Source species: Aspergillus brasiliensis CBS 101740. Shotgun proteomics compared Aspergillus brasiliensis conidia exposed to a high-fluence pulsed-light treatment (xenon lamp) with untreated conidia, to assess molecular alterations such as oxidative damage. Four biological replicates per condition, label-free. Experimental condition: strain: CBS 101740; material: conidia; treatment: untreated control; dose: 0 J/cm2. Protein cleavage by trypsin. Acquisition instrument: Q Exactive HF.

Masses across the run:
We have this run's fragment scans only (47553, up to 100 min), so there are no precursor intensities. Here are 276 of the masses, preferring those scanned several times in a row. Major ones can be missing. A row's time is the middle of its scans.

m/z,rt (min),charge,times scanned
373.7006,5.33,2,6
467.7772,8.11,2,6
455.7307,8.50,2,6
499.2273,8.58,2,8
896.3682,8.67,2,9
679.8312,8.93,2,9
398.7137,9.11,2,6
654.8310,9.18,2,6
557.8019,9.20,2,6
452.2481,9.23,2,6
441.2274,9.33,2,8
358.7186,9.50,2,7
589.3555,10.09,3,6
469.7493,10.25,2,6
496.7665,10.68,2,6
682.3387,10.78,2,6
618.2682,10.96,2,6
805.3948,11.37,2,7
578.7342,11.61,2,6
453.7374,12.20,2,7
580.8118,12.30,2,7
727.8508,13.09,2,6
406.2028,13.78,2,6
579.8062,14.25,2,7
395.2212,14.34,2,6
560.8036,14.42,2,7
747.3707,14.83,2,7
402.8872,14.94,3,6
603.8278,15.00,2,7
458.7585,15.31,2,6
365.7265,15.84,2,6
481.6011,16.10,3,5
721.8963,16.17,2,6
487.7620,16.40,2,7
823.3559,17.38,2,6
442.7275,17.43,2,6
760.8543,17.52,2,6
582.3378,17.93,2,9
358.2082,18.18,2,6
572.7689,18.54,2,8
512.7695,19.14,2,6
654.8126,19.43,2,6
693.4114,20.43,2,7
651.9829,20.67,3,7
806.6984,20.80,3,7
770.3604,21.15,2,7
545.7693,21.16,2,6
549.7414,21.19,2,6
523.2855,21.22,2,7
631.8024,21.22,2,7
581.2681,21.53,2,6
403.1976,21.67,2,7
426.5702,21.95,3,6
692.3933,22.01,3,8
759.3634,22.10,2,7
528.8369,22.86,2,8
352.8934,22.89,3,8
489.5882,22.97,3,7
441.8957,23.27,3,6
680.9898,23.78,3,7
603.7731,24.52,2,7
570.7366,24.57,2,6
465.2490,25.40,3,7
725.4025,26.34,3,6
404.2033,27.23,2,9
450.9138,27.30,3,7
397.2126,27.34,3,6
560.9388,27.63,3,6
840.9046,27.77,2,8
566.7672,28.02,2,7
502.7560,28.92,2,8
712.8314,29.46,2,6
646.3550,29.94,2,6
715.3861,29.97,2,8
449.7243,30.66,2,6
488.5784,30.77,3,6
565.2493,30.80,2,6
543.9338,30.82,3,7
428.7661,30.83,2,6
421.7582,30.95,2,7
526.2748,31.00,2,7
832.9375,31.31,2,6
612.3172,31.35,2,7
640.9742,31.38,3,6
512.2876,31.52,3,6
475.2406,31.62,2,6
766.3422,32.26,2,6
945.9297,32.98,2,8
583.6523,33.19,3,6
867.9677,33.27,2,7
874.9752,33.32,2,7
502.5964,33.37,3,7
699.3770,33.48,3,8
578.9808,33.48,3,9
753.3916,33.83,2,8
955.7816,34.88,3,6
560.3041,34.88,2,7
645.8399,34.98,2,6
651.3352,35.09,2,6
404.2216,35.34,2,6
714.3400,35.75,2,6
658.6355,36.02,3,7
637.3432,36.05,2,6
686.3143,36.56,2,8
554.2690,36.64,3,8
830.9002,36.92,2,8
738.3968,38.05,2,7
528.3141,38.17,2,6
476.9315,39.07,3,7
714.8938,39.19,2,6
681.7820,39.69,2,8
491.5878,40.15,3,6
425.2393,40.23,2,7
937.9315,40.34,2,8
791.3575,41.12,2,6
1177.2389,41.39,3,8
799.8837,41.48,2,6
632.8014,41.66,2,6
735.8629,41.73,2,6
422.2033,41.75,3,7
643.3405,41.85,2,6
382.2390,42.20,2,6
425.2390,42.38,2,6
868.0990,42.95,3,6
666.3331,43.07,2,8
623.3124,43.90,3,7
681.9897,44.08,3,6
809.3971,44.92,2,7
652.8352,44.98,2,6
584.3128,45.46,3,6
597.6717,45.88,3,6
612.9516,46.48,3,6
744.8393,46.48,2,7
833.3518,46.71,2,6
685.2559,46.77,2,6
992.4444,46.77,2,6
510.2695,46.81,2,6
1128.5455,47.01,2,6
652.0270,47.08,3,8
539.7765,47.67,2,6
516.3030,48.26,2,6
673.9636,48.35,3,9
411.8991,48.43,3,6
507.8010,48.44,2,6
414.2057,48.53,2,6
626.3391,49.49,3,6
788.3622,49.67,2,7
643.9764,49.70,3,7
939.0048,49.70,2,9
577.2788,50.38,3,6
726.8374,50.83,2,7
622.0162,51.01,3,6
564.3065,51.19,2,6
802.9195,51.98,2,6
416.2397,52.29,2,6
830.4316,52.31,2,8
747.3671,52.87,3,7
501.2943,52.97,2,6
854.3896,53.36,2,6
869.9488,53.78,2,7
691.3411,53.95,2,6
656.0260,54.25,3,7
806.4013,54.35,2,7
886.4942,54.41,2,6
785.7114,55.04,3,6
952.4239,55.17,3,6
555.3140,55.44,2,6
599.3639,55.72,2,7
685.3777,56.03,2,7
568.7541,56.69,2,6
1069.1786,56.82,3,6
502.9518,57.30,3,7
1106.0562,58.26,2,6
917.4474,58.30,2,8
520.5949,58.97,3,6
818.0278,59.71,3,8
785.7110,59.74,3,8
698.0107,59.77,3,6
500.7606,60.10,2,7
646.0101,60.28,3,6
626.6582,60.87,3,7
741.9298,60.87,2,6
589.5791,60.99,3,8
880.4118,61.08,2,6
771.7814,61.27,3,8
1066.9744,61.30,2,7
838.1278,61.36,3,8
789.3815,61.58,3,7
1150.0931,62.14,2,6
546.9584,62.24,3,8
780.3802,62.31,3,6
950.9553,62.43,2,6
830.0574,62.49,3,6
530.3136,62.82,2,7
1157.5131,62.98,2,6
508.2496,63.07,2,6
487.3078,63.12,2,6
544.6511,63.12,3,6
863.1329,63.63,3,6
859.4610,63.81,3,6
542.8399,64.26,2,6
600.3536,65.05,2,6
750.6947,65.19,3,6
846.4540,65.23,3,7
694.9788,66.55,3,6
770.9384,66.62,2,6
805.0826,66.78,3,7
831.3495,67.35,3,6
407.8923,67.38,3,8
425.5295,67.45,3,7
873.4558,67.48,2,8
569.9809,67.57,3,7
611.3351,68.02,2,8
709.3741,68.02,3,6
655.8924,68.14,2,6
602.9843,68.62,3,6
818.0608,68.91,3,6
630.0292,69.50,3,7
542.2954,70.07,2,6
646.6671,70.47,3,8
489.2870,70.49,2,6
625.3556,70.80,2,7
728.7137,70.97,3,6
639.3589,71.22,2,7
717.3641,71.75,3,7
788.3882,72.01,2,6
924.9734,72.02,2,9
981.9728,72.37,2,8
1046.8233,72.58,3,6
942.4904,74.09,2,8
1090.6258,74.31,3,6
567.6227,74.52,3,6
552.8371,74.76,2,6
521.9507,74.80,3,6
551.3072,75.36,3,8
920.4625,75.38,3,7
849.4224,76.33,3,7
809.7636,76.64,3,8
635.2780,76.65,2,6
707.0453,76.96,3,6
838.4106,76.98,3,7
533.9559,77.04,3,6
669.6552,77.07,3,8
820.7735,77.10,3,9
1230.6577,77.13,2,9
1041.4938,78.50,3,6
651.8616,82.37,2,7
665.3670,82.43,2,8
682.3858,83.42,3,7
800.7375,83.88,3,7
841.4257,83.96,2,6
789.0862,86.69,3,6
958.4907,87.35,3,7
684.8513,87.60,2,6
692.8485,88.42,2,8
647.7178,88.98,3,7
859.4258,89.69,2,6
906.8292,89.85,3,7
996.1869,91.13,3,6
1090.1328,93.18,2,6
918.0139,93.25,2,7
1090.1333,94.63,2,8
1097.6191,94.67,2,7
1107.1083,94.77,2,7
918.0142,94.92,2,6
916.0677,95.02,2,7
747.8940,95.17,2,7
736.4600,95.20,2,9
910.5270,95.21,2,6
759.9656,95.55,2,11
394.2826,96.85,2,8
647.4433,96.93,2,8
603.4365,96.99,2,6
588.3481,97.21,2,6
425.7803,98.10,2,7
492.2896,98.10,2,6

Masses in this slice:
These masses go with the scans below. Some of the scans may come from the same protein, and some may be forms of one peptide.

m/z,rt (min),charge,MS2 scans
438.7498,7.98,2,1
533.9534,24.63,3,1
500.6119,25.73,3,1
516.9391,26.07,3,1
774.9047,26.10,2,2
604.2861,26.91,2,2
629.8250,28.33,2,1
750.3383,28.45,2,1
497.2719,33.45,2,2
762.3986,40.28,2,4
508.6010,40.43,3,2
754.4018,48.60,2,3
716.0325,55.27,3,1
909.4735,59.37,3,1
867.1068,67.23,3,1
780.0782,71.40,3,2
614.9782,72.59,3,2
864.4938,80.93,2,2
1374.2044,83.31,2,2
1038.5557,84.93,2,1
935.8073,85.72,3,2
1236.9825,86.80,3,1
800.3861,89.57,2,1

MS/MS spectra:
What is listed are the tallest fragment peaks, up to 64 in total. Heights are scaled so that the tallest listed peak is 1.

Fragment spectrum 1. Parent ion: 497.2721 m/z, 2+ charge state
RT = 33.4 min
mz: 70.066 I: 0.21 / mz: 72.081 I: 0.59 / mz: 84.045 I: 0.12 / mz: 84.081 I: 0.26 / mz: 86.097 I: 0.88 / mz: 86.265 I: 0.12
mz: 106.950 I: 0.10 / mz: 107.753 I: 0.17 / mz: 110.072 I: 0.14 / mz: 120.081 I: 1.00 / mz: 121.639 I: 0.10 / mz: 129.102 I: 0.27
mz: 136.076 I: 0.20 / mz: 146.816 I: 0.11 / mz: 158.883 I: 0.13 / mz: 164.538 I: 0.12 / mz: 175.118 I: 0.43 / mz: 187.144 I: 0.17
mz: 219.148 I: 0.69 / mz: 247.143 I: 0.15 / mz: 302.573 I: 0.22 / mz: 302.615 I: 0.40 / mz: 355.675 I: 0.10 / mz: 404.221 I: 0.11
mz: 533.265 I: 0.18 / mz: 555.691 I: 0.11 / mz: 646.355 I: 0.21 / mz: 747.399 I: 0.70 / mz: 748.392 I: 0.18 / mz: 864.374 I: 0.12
Candidate peptides:
1. VFTLEQTR [99%]
From: Enoyl reductase (ER) domain-containing protein (ASPBRDRAFT_126966, A0A1L9UHT2)
Marked peaks: 120.081: imm F; 86.097: imm L/I; 747.399: y6; 219.148: a2; 72.081: imm V; 175.118: y1; 646.355: y5; 533.265: y4; 247.143: b2; 84.045: imm E-H2O; 404.221: y3

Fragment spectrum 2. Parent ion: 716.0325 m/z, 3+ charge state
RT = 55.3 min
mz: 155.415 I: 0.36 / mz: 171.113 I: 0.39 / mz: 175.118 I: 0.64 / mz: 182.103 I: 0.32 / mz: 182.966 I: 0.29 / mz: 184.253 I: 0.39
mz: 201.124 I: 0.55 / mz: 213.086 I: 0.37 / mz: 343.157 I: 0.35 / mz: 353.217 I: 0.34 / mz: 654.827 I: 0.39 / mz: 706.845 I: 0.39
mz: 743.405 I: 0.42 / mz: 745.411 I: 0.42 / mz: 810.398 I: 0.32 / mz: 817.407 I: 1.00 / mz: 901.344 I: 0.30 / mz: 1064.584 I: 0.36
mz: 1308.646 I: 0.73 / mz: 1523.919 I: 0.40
Candidate peptides:
1. GLINDPDIDESYNINKGLR [90%]
From: Phospho-2-dehydro-3-deoxyheptonate aldolase (ASPBRDRAFT_137439, A0A1L9U532)
Marked peaks: 817.407: y14++; 1308.646: y11; 175.118: y1; 654.827: y11++; 171.113: b2; 213.086: DP internal; 1064.584: y9; 343.157: IND internal

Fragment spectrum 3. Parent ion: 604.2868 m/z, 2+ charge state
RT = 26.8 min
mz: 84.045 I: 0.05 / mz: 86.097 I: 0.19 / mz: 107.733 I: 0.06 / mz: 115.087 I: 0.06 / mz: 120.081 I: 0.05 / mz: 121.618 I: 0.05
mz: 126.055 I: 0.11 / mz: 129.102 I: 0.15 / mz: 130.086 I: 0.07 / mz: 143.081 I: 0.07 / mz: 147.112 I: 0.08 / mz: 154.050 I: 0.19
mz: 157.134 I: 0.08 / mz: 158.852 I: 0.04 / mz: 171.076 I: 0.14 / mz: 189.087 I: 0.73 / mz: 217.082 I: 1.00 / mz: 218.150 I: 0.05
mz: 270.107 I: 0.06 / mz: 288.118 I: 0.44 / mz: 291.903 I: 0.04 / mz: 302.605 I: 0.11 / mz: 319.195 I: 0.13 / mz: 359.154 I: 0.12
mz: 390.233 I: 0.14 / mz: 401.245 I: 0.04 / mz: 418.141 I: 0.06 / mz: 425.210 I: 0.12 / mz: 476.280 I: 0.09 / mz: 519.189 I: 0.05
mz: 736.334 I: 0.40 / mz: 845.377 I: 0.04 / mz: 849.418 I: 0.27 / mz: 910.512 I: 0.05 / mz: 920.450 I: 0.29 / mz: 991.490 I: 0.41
Candidate peptides:
1. DTAQSSREASR [60%]
From: Uncharacterized protein (ASPBRDRAFT_129028, A0A1L9UGB2), if the peptide is right
Marked peaks: 217.082: b2; 189.087: a2; 288.118: b3; 991.490: y9; 920.450: y8; 270.107: b3-H2O; 84.045: imm E-H2O

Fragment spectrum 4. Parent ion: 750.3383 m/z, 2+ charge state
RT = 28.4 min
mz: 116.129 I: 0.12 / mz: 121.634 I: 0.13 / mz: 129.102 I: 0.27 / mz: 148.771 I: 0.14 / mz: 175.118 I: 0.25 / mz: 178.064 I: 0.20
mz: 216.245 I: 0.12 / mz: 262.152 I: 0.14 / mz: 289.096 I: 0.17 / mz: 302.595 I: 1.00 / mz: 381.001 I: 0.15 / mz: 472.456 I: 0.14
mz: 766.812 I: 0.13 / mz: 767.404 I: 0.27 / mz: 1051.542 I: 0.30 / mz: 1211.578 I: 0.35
Candidate peptides:
1. C[Carbamidomethyl]QC[Carbamidomethyl]GQVTYQLSR [90%]
From: CENP-V/GFA domain-containing protein (ASPBRDRAFT_51451, A0A1L9UVM2)
Marked peaks: 1211.578: y10; 1051.542: y9; 767.404: y6; 175.118: y1; 289.096: b2; 262.152: y2

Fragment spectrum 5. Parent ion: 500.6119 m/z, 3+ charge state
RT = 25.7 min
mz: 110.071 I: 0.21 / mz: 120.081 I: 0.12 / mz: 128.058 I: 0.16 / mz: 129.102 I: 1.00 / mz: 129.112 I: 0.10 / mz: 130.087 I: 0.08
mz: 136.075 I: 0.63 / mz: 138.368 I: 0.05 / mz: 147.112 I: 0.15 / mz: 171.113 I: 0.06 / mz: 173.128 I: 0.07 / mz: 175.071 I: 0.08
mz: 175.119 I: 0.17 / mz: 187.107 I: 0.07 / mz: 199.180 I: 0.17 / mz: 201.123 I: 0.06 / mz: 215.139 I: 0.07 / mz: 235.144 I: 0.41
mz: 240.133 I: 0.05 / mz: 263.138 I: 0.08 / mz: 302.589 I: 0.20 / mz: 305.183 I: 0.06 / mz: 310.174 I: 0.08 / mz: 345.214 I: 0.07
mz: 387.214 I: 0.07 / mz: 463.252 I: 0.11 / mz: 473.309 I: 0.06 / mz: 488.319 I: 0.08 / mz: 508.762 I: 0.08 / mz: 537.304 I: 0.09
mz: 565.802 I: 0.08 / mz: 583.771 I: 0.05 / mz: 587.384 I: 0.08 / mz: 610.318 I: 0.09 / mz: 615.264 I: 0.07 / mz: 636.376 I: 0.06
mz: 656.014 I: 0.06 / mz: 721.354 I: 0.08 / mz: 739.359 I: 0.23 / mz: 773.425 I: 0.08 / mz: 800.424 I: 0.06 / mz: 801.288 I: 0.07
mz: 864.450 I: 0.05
Candidate peptides:
1. LKELGADHVINYK [99%]
From: Enoyl reductase (ER) domain-containing protein (ASPBRDRAFT_126966, A0A1L9UHT2)
Marked peaks: 129.102: y1-H2O; 136.075: imm Y; 110.071: imm H; 147.112: y1; 537.304: y4; 508.762: y9++; 310.174: y2; 773.425: y6; 130.087: y1-NH3; 387.214: y6++; 636.376: y5; 864.450: b8
Probable second peptide in the scan: YVEFGTTGK (2+), giving 263.138: b2; 305.183: y3; 463.252: y5; 610.318: y6; 739.359: y7

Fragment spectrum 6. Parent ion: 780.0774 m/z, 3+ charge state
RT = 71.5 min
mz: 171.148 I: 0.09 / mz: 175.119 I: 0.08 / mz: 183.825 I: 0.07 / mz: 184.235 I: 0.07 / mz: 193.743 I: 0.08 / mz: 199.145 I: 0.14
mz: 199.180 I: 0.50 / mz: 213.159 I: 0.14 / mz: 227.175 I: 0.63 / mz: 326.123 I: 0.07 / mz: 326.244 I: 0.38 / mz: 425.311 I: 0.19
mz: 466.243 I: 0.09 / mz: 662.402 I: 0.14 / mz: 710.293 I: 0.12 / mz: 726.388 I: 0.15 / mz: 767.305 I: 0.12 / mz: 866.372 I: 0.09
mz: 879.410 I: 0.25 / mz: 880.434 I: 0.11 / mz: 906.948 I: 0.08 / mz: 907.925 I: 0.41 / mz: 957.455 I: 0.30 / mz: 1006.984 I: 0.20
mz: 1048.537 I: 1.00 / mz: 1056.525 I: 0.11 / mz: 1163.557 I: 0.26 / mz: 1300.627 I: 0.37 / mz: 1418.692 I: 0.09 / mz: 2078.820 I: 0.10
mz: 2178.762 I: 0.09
Candidate peptides:
1. LLVVVGPC[Carbamidomethyl]SIHDPATALEYAGR [90%]
From: Phospho-2-dehydro-3-deoxyheptonate aldolase (ASPBRDRAFT_137439, A0A1L9U532)
Marked peaks: 1048.537: y10; 227.175: b2; 199.180: a2; 907.925: y17++; 326.244: b3; 1300.627: y12; 957.455: y18++; 1163.557: y11; 879.410: y16++; 1006.984: y19++; 425.311: b4; 199.145: VV internal; 213.159: LV internal; 710.293: PC[Carbamidomethyl]SIHD internal; 1056.525: y20++; 171.148: VV-CO internal; 466.243: y4; 175.119: y1

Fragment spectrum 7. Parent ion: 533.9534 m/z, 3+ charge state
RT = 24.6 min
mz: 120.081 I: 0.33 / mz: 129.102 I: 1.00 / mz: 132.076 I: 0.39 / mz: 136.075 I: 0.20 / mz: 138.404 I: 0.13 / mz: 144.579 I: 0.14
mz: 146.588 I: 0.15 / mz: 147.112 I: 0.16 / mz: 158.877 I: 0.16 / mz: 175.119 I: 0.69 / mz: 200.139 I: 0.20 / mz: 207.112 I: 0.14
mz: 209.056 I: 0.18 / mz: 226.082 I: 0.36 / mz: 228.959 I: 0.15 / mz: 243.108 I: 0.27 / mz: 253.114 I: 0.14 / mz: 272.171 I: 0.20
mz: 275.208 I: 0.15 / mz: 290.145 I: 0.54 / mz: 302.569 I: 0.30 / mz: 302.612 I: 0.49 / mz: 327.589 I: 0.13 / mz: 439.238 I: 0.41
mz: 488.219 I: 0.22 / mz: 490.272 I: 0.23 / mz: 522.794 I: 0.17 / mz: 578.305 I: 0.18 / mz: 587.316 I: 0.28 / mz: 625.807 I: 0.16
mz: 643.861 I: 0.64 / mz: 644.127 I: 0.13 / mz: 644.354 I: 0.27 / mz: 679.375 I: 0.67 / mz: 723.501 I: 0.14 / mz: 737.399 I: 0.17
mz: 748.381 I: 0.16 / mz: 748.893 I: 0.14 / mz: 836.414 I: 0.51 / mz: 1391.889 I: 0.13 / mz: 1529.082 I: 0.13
Candidate peptides:
1. NQAIEIIEKRDDR [99%]
From: Phospho-2-dehydro-3-deoxyheptonate aldolase (ASPBRDRAFT_137439, A0A1L9U532)
Marked peaks: 175.119: y1; 679.375: y11++; 643.861: y10++; 290.145: y2; 226.082: b2-NH3; 587.316: y9++; 243.108: b2; 578.305: y9-H2O++; 522.794: y8++

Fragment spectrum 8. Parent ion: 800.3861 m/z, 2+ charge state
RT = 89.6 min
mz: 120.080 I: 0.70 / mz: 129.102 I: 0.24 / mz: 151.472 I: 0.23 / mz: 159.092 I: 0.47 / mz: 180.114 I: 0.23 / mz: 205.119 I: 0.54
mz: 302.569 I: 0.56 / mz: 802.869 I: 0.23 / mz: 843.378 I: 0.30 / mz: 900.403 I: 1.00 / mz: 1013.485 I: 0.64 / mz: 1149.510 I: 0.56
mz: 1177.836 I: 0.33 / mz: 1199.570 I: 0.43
Candidate peptides:
1. EASLWLGPTGDVFSV + a sodium ion in place of a proton (+21.982 Da) (site open) [40%]
From: Acetoacetate decarboxylase (ASPBRDRAFT_666359, A0A1L9U340), if the peptide is right
Marked peaks: 900.403: y9; 120.080: imm F; 1013.485: y10; 1149.510: b11; 205.119: y2; 159.092: imm W; 1199.570: y11; 843.378: y8

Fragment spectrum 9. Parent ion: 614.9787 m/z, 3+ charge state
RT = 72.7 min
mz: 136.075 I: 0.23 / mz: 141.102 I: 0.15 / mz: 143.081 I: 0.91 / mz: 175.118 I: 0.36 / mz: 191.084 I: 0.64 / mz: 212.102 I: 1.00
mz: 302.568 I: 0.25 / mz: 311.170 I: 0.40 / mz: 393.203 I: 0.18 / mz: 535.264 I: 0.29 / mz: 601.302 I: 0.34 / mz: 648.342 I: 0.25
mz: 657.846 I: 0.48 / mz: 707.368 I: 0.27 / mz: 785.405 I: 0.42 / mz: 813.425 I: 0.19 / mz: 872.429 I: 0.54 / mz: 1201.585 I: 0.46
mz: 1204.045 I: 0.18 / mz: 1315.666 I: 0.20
Candidate peptides:
1. SMPNVLDTLSHIC[Carbamidomethyl]TVR [99%]
From: Enoyl reductase (ER) domain-containing protein (ASPBRDRAFT_126966, A0A1L9UHT2)
Marked peaks: 212.102: PN internal; 191.084: a2; 872.429: y7; 657.846: y11++; 1201.585: y10; 785.405: y6; 311.170: PNV internal; 175.118: y1; 601.302: y10++; 535.264: y4; 707.368: y12++; 648.342: y5; 393.203: y6++

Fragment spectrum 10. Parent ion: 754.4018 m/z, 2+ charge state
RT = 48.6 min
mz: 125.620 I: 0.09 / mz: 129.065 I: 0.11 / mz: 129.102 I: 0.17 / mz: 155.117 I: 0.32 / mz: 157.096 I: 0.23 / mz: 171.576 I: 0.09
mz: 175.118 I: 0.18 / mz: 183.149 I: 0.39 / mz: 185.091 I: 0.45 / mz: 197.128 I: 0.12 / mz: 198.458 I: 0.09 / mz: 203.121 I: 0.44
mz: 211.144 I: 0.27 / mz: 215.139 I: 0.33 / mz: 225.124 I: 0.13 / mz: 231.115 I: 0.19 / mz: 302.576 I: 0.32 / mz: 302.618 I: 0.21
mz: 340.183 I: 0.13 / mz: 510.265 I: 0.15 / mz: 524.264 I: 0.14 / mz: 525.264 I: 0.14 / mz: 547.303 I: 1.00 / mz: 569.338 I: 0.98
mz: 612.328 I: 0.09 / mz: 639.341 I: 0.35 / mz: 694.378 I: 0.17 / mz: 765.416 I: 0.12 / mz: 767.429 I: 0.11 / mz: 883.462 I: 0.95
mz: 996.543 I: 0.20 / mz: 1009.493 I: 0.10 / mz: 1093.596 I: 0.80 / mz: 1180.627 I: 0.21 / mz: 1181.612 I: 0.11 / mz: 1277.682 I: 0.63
Candidate peptides:
1. VMPSPIEGQPPSLR [99%]
From: Acetoacetate decarboxylase (ASPBRDRAFT_666359, A0A1L9U340)
Marked peaks: 547.303: y10++; 569.338: y5; 883.462: y8; 1093.596: y10; 1277.682: y12; 185.091: PS internal; 203.121: a2; 183.149: PI-CO internal; 639.341: y12++; 211.144: PI internal; 157.096: PS-CO internal; 1180.627: y11; 996.543: y9; 231.115: b2; 175.118: y1; 525.264: PIEGQ internal; 340.183: PIE internal

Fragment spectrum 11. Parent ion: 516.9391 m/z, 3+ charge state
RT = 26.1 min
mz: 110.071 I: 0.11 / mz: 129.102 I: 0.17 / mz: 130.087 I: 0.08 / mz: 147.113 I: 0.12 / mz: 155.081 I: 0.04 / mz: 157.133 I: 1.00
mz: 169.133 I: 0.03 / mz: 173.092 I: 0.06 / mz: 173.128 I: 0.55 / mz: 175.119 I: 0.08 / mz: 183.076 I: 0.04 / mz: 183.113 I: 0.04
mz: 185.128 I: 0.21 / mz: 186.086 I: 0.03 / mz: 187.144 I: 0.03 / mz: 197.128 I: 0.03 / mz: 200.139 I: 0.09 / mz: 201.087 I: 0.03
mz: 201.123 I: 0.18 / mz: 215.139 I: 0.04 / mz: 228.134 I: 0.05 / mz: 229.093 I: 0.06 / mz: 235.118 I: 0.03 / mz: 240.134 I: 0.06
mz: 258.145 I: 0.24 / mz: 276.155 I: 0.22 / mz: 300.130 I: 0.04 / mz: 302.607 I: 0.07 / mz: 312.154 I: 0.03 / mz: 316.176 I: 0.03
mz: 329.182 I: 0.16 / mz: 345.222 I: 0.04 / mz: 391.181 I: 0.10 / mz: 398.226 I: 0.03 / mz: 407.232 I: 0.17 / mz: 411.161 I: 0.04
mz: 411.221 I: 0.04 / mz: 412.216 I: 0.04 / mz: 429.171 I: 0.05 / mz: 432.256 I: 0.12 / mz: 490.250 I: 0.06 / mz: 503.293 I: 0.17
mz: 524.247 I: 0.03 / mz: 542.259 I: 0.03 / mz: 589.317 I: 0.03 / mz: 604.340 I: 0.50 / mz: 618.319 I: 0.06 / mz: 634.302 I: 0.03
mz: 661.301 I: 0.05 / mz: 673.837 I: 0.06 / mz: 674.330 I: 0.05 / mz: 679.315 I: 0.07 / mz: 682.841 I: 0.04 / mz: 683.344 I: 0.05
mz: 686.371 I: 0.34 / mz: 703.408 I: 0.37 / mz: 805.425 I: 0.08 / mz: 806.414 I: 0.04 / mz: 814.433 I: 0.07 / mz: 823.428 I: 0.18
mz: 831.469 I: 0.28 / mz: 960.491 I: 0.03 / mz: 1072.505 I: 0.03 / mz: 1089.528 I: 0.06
Candidate peptides:
1. AIEANNIHPVVDEK [99%]
From: Enoyl reductase (ER) domain-containing protein (ASPBRDRAFT_126966, A0A1L9UHT2)
Marked peaks: 157.133: a2; 686.371: y6; 258.145: y2-H2O; 276.155: y2; 185.128: b2; 823.428: y7; 129.102: y1-H2O; 147.113: y1; 110.071: imm H; 391.181: y3; 200.139: NI-CO internal; 805.425: y7-H2O; 130.087: y1-NH3; 490.250: y4; 229.093: NN internal; 173.092: EA-CO internal; 618.319: y11++; 673.837: y12-H2O++; 228.134: NI internal; 429.171: EANN internal; 683.344: y12++ M+1; 674.330: y12-NH3++; 682.841: y12++; 183.076: EA-H2O internal; 300.130: ANN internal; 412.216: y7++; 411.221: PVVD internal; 169.133: PV-CO internal; 960.491: b9; 201.087: EA internal; 197.128: PV internal; 235.118: HP internal; 589.317: y5; 186.086: AN internal

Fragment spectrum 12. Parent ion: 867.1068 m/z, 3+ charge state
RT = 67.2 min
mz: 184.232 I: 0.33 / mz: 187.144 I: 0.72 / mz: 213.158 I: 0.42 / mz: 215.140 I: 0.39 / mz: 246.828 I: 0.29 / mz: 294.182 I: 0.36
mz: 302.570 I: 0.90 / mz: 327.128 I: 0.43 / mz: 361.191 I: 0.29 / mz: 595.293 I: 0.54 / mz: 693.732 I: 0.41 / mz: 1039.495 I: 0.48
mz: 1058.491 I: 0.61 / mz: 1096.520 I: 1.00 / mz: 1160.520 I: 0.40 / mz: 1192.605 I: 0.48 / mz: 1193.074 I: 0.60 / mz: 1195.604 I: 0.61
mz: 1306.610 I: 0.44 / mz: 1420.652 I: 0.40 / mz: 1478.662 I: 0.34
Candidate peptides:
1. LTPDNVGVDHIIEVGGSGTLNESFK picked at isotope +1 [60%]
From: Enoyl reductase (ER) domain-containing protein (ASPBRDRAFT_126966, A0A1L9UHT2), if the peptide is right
Marked peaks: 1096.520: y11; 187.144: a2; 1195.604: y12; 1039.495: y10; 1192.605: y23++; 1306.610: y13-H2O; 327.128: PDN internal; 215.140: b2; 294.182: y2

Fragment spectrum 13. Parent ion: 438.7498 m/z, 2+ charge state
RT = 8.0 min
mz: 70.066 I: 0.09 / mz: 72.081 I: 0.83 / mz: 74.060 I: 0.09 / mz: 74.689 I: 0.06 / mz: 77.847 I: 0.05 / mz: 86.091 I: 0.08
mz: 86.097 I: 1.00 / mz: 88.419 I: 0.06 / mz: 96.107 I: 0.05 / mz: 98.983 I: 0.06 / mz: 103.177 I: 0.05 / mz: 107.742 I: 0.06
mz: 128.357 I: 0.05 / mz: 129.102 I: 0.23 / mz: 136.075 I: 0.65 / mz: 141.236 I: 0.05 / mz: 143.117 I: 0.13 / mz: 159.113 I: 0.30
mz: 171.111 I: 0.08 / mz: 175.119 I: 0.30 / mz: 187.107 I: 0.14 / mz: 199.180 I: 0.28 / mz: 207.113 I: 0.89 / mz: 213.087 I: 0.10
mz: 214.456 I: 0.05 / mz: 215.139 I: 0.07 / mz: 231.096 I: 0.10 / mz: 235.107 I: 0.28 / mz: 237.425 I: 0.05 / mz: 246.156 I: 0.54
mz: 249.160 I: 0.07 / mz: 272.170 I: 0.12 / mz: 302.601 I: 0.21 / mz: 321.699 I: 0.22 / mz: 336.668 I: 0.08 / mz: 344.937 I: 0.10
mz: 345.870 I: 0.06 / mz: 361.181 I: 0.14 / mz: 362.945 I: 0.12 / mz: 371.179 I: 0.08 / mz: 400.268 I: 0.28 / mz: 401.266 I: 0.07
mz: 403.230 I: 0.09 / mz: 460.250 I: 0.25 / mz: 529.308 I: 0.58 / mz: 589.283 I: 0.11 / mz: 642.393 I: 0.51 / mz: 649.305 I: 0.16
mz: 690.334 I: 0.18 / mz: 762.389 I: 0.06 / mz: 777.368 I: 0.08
Candidate peptides:
1. AYLEKPR [99%]
From: Phospho-2-dehydro-3-deoxyheptonate aldolase (ASPBRDRAFT_137439, A0A1L9U532)
Marked peaks: 86.097: imm L/I; 207.113: a2; 136.075: imm Y; 529.308: y4; 642.393: y5; 175.119: y1; 400.268: y3; 235.107: b2; 321.699: y5++; 272.170: y2; 403.230: y6++; 70.066: imm P

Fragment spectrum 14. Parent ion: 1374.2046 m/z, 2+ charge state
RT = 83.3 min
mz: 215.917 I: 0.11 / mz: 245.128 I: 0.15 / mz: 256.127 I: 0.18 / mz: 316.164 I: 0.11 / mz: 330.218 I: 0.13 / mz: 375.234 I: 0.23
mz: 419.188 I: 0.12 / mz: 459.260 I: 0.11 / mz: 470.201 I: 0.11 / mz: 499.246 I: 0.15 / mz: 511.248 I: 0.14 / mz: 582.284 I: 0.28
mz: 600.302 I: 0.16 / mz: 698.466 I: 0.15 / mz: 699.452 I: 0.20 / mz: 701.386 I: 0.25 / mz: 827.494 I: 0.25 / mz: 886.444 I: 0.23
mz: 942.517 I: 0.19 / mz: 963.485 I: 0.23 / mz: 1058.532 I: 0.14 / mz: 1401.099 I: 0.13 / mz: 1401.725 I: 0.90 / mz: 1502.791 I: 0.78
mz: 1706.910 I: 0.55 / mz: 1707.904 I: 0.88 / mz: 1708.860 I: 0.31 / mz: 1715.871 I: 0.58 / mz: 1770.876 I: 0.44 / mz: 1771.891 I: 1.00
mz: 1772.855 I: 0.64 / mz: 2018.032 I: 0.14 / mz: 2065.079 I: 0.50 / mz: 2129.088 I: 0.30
Candidate peptides:
1. TTASSVAPFIPN[Deamidated]M[Oxidation]LEIDDEPLITVR picked at isotope +1 [70%]
2. TTASSVAPFIPNM[Oxidation]LEIDDEPLITVR picked at isotope +2 [20%]
From: Acetoacetate decarboxylase (ASPBRDRAFT_666359, A0A1L9U340)
Marked peaks (best match): 1771.891: y15; 2065.079: y18-CH4SO; 2129.088: y18; 827.494: y7; 375.234: y3; 886.444: y15++; 942.517: y8; 256.127: b3-H2O; 600.302: b7-H2O; 698.466: y6; 316.164: APF internal

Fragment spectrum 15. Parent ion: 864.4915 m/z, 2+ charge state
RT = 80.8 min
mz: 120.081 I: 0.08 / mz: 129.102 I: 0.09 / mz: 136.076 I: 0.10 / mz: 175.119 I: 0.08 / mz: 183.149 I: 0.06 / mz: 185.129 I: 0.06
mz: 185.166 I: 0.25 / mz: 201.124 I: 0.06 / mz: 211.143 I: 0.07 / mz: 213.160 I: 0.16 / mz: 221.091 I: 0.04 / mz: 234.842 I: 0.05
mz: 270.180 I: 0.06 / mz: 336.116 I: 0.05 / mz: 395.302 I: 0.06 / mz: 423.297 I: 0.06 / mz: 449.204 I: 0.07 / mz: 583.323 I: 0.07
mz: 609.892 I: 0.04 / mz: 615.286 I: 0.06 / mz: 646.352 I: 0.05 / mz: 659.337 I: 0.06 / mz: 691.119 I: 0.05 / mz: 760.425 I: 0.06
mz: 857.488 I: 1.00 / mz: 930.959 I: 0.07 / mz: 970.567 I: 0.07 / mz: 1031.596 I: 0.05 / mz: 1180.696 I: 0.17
Candidate peptides:
1. VLGYDPLLPPQFLQK [90%]
From: Phospho-2-dehydro-3-deoxyheptonate aldolase (ASPBRDRAFT_137439, A0A1L9U532)
Marked peaks: 857.488: y7; 185.166: a2; 1180.696: y10; 213.160: b2; 136.076: imm Y; 129.102: y1-H2O; 120.081: imm F; 970.567: y8; 211.143: PL internal; 449.204: LGYD internal; 583.323: PPQFL internal; 183.149: PL-CO internal; 760.425: y6; 270.180: b3; 336.116: GYD internal; 646.352: y5-NH3; 221.091: GY internal

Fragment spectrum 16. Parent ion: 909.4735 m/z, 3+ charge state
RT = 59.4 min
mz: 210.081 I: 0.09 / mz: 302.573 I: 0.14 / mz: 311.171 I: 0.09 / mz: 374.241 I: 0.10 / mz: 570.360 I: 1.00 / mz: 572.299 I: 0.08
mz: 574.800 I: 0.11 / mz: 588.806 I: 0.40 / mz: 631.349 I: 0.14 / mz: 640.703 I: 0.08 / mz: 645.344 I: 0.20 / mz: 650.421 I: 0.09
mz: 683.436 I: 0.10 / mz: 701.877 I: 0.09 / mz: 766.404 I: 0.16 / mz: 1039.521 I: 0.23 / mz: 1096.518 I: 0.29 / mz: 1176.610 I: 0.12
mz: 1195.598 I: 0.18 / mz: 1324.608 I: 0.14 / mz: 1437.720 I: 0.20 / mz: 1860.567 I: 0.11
Candidate peptides:
1. KLTPDNVGVDHIIEVGGSGTLNESFK [60%]
From: Enoyl reductase (ER) domain-containing protein (ASPBRDRAFT_126966, A0A1L9UHT2), if the peptide is right
Marked peaks: 588.806: b11++; 1096.518: y11; 1039.521: b10; 645.344: b12++; 1437.720: y14; 1195.598: y12; 766.404: b14++; 1176.610: b11; 701.877: b13++

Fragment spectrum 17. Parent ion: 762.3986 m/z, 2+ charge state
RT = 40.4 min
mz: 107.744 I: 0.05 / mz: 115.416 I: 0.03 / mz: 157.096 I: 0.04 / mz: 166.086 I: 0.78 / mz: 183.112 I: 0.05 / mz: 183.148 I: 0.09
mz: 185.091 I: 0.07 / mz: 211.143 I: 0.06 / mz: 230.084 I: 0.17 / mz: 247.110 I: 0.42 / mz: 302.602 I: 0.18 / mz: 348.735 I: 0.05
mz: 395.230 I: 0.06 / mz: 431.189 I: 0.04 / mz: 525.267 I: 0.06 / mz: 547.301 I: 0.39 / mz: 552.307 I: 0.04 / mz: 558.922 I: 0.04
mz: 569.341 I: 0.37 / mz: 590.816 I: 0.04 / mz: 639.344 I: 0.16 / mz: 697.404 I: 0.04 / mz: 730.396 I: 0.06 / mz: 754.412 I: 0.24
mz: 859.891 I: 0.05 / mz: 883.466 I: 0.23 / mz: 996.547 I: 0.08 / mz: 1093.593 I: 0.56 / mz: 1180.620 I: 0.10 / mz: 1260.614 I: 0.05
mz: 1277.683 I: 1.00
Compared with scan 10, this peptide measures about 15.99 Da heavier. Recurring here: scan 10's y5, y8, y9, y10, y10++, y11, y12 and y12++. Shifted by that mass: scan 10's b2 to 247.110.
Candidate peptides:
1. VM[Oxidation]PSPIEGQPPSLR [99%]
From: Acetoacetate decarboxylase (ASPBRDRAFT_666359, A0A1L9U340)
Marked peaks: 1277.683: y12; 1093.593: y10; 247.110: b2; 547.301: y10++; 569.341: y5; 754.412: y7; 883.466: y8; 639.344: y12++; 1180.620: y11; 183.148: PI-CO internal; 996.547: y9; 185.091: PS internal; 525.267: PIEGQ internal; 730.396: parent-CH4SO++; 211.143: PI internal; 395.230: PSPI internal; 183.112: b2-CH4SO; 157.096: PS-CO internal; 590.816: y11++; 552.307: y5-NH3; 431.189: b4; 697.404: y6

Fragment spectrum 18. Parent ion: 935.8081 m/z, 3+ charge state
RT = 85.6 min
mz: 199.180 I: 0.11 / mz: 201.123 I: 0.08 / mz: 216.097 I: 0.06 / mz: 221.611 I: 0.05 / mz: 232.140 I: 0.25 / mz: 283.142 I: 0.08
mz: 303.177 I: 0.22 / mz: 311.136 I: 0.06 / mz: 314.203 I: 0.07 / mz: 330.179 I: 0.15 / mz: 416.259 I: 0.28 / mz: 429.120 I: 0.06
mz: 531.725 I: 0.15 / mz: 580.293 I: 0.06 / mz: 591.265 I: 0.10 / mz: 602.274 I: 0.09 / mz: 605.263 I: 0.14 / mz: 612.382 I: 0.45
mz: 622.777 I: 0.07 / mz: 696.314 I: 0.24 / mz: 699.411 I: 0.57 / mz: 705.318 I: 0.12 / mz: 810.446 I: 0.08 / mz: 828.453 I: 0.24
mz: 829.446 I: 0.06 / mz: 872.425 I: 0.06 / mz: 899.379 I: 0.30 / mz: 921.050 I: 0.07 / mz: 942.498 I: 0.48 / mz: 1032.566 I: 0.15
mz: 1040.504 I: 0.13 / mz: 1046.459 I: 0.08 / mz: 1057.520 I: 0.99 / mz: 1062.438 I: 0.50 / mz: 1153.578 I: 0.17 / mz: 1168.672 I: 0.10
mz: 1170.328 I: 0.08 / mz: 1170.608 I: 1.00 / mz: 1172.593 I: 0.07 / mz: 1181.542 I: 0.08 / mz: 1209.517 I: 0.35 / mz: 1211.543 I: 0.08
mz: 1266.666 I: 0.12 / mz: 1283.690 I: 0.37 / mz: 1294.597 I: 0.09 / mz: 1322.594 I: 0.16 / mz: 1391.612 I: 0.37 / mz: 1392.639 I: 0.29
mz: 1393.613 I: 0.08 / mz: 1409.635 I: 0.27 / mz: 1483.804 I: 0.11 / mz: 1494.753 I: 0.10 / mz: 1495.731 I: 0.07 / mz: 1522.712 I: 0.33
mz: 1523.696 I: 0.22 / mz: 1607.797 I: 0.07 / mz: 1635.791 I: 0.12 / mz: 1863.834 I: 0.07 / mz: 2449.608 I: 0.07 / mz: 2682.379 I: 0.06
Candidate peptides:
1. YRGETYEYFLSLILDNESPVLAGR [99%]
From: Acetoacetate decarboxylase (ASPBRDRAFT_666359, A0A1L9U340)
Marked peaks: 1170.608: y11; 1057.520: y10; 699.411: y7; 1062.438: b8; 942.498: y9; 612.382: y6; 1391.612: b11-H2O; 1283.690: y12; 1209.517: b9; 1522.712: b12; 899.379: b7; 416.259: y4; 1409.635: b11; 232.140: y2; 828.453: y8; 696.314: b11-H2O++; 303.177: y3; 1153.578: y11-NH3; 1322.594: b10; 531.725: b8++; 605.263: b9++; 1040.504: y10-NH3; 705.318: b11++; 1266.666: y12-NH3; 1635.791: b13; 1483.804: y14; 1294.597: a10; 810.446: y8-H2O; 283.142: YF-CO internal; 201.123: LS internal; 314.203: LSL internal; 1607.797: a13; 311.136: YF internal

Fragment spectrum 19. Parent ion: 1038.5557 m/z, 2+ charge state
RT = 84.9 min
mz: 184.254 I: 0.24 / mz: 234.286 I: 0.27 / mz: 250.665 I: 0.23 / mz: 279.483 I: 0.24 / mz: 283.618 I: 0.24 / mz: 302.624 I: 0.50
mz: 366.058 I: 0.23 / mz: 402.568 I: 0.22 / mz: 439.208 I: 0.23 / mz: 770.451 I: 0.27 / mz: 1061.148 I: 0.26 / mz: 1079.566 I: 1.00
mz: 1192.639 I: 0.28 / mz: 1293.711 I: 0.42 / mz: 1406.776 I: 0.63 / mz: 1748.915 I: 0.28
Candidate peptides:
1. QAQQDVLTLGITIDEYLR [90%]
From: PX domain-containing protein (ASPBRDRAFT_119003, A0A1L9USH8)
Marked peaks: 1079.566: y9; 1406.776: y12; 1293.711: y11; 1192.639: y10; 1748.915: y15

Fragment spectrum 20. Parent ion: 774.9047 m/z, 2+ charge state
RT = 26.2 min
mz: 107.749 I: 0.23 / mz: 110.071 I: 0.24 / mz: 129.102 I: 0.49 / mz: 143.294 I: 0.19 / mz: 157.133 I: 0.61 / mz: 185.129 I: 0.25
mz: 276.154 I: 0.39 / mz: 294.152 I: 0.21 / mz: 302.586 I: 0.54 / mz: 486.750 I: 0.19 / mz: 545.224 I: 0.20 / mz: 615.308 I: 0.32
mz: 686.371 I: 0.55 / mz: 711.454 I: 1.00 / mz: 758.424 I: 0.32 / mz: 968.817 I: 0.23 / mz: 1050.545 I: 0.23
Same neutral mass as scan 11, in a different charge state and at about the same time. The peaks in common include that scan's b2, y2 and y6.
Candidate peptides:
1. AIEANNIHPVVDEK [90%]
From: Enoyl reductase (ER) domain-containing protein (ASPBRDRAFT_126966, A0A1L9UHT2)
Marked peaks: 157.133: a2; 686.371: y6; 129.102: y1-H2O; 276.154: y2; 185.129: b2; 110.071: imm H; 1050.545: y9

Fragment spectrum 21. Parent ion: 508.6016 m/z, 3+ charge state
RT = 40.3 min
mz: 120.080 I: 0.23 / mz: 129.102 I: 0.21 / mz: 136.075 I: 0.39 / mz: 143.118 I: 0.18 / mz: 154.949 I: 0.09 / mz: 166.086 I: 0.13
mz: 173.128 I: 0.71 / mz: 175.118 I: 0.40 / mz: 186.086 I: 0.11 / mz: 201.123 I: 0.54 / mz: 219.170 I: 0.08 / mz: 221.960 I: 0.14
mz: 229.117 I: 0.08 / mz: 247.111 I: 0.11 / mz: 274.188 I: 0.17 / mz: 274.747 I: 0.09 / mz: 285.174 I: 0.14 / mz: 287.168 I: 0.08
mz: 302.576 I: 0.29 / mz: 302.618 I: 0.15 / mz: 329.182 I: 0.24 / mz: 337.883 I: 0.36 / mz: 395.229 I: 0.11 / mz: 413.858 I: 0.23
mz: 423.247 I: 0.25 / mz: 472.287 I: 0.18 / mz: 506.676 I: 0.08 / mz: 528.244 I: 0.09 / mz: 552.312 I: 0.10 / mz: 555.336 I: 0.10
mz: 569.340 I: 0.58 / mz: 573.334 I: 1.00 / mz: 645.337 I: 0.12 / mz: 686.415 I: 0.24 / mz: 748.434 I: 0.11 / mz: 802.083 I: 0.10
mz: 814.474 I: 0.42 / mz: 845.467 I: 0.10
Against scan 10, the neutral mass is about 15.99 Da heavier. The peaks in common include scan 10's y1 and y5. Shifted by that mass: scan 10's b2 to 247.111.
Candidate peptides:
1. VM[Oxidation]PSPIEGQPPSLR [90%]
From: Acetoacetate decarboxylase (ASPBRDRAFT_666359, A0A1L9U340)
Marked peaks: 569.340: y5; 175.118: y1; 472.287: y4; 285.174: y5++; 247.111: b2; 552.312: y5-NH3; 528.244: b5

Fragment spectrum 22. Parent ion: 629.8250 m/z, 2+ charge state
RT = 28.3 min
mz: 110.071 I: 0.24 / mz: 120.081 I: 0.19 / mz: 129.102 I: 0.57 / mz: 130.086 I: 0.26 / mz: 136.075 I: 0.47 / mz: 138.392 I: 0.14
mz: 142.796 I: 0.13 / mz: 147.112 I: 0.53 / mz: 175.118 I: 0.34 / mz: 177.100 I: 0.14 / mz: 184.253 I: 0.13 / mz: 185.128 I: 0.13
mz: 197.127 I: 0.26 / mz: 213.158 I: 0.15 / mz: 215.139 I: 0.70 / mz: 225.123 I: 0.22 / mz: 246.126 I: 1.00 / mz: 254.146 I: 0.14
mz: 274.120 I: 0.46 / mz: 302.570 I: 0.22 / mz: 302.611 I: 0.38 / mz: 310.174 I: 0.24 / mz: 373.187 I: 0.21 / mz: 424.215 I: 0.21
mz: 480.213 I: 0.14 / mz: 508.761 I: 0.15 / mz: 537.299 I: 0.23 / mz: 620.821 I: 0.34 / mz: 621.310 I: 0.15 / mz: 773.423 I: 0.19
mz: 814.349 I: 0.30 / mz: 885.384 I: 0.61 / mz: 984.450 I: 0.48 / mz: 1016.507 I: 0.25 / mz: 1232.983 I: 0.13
Compared with scan 5, the neutral mass is about 241.18 Da lighter. Shared peaks include that scan's y1, y2, y4, y6 and y9++.
Candidate peptides:
1. ELGADHVINYK [99%]
From: Enoyl reductase (ER) domain-containing protein (ASPBRDRAFT_126966, A0A1L9UHT2)
Marked peaks: 215.139: a2; 129.102: y1-H2O; 147.112: y1; 136.075: imm Y; 130.086: y1-NH3; 1016.507: y9; 110.071: imm H; 310.174: y2; 537.299: y4; 225.123: b2-H2O; 424.215: y3; 773.423: y6; 621.310: parent-NH3++; 213.158: VI internal; 508.761: y9++
Probable second peptide in the scan: C[Carbamidomethyl]LVAGTSAYC[Carbamidomethyl]R (2+), giving 175.118: y1; 274.120: b2; 373.187: b3; 814.349: y7; 885.384: y8; 984.450: y9

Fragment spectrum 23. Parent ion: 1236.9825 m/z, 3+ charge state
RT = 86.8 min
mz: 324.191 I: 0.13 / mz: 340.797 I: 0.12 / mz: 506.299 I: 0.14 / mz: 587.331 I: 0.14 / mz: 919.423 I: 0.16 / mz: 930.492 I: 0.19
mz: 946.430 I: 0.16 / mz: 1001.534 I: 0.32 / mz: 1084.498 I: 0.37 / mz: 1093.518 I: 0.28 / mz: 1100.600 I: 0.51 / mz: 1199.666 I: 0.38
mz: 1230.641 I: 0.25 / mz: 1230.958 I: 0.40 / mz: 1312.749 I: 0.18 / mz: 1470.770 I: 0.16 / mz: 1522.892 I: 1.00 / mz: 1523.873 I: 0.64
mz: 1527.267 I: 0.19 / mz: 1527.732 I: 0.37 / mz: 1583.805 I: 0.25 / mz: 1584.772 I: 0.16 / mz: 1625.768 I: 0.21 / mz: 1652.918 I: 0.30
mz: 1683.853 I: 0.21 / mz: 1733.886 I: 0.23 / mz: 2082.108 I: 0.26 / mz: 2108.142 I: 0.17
Candidate peptides: not identified

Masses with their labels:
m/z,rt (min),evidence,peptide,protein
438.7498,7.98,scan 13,AYLEKPR,Phospho-2-dehydro-3-deoxyheptonate aldolase (A0A1L9U532)
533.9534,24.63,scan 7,NQAIEIIEKRDDR,Phospho-2-dehydro-3-deoxyheptonate aldolase (A0A1L9U532)
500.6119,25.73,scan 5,LKELGADHVINYK,Enoyl reductase (ER) domain-containing protein (A0A1L9UHT2)
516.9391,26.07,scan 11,AIEANNIHPVVDEK,Enoyl reductase (ER) domain-containing protein (A0A1L9UHT2)
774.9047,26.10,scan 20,AIEANNIHPVVDEK,Enoyl reductase (ER) domain-containing protein (A0A1L9UHT2)
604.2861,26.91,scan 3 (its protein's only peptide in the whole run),DTAQSSREASR (uncertain),"Uncharacterized protein (A0A1L9UGB2), if the peptide is right (rests on one peptide)"
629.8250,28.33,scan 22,ELGADHVINYK,Enoyl reductase (ER) domain-containing protein (A0A1L9UHT2)
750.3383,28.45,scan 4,C[Carbamidomethyl]QC[Carbamidomethyl]GQVTYQLSR,CENP-V/GFA domain-containing protein (A0A1L9UVM2)
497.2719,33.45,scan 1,VFTLEQTR,Enoyl reductase (ER) domain-containing protein (A0A1L9UHT2)
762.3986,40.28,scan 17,VM[Oxidation]PSPIEGQPPSLR,Acetoacetate decarboxylase (A0A1L9U340)
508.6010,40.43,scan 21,VM[Oxidation]PSPIEGQPPSLR,Acetoacetate decarboxylase (A0A1L9U340)
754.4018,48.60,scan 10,VMPSPIEGQPPSLR,Acetoacetate decarboxylase (A0A1L9U340)
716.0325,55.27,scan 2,GLINDPDIDESYNINKGLR,Phospho-2-dehydro-3-deoxyheptonate aldolase (A0A1L9U532)
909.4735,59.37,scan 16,KLTPDNVGVDHIIEVGGSGTLNESFK (uncertain),"Enoyl reductase (ER) domain-containing protein (A0A1L9UHT2), if the peptide is right"
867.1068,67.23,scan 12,LTPDNVGVDHIIEVGGSGTLNESFK picked at isotope +1 (uncertain),"Enoyl reductase (ER) domain-containing protein (A0A1L9UHT2), if the peptide is right"
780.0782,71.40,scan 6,LLVVVGPC[Carbamidomethyl]SIHDPATALEYAGR,Phospho-2-dehydro-3-deoxyheptonate aldolase (A0A1L9U532)
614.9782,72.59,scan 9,SMPNVLDTLSHIC[Carbamidomethyl]TVR,Enoyl reductase (ER) domain-containing protein (A0A1L9UHT2)
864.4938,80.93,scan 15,VLGYDPLLPPQFLQK,Phospho-2-dehydro-3-deoxyheptonate aldolase (A0A1L9U532)
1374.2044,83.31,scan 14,TTASSVAPFIPN[Deamidated]M[Oxidation]LEIDDEPLITVR picked at isotope +1 (uncertain),Acetoacetate decarboxylase (A0A1L9U340)
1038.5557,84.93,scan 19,QAQQDVLTLGITIDEYLR,PX domain-containing protein (A0A1L9USH8)
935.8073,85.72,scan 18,YRGETYEYFLSLILDNESPVLAGR,Acetoacetate decarboxylase (A0A1L9U340)
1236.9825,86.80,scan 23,not assigned,-
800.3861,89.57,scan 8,"EASLWLGPTGDVFSV and a sodium ion in place of a proton (+21.982 Da), position not fixed by the fragments (only a guess)","Acetoacetate decarboxylase (A0A1L9U340), if the peptide is right"

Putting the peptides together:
- Scans 1, 5, 9, 11, 20 and 22: 5 peptides of Enoyl reductase (ER) domain-containing protein (ASPBRDRAFT_126966, A0A1L9UHT2). These scans cover residues 206-218, 275-290 and 306-327 of its 347 residues. Scans 12 and 16 may belong here too.
- Scans 2, 6, 7, 13 and 15: 5 peptides of Phospho-2-dehydro-3-deoxyheptonate aldolase (ASPBRDRAFT_137439, A0A1L9U532). These scans cover residues 15-29, 46-80, 98-104 and 111-129 of its 371 residues.
- Scans 10, 14, 17, 18 and 21: 3 peptides of Acetoacetate decarboxylase (ASPBRDRAFT_666359, A0A1L9U340). These scans cover residues 39-63, 86-109 and 177-190 of its 253 residues. Scan 8 may belong here too.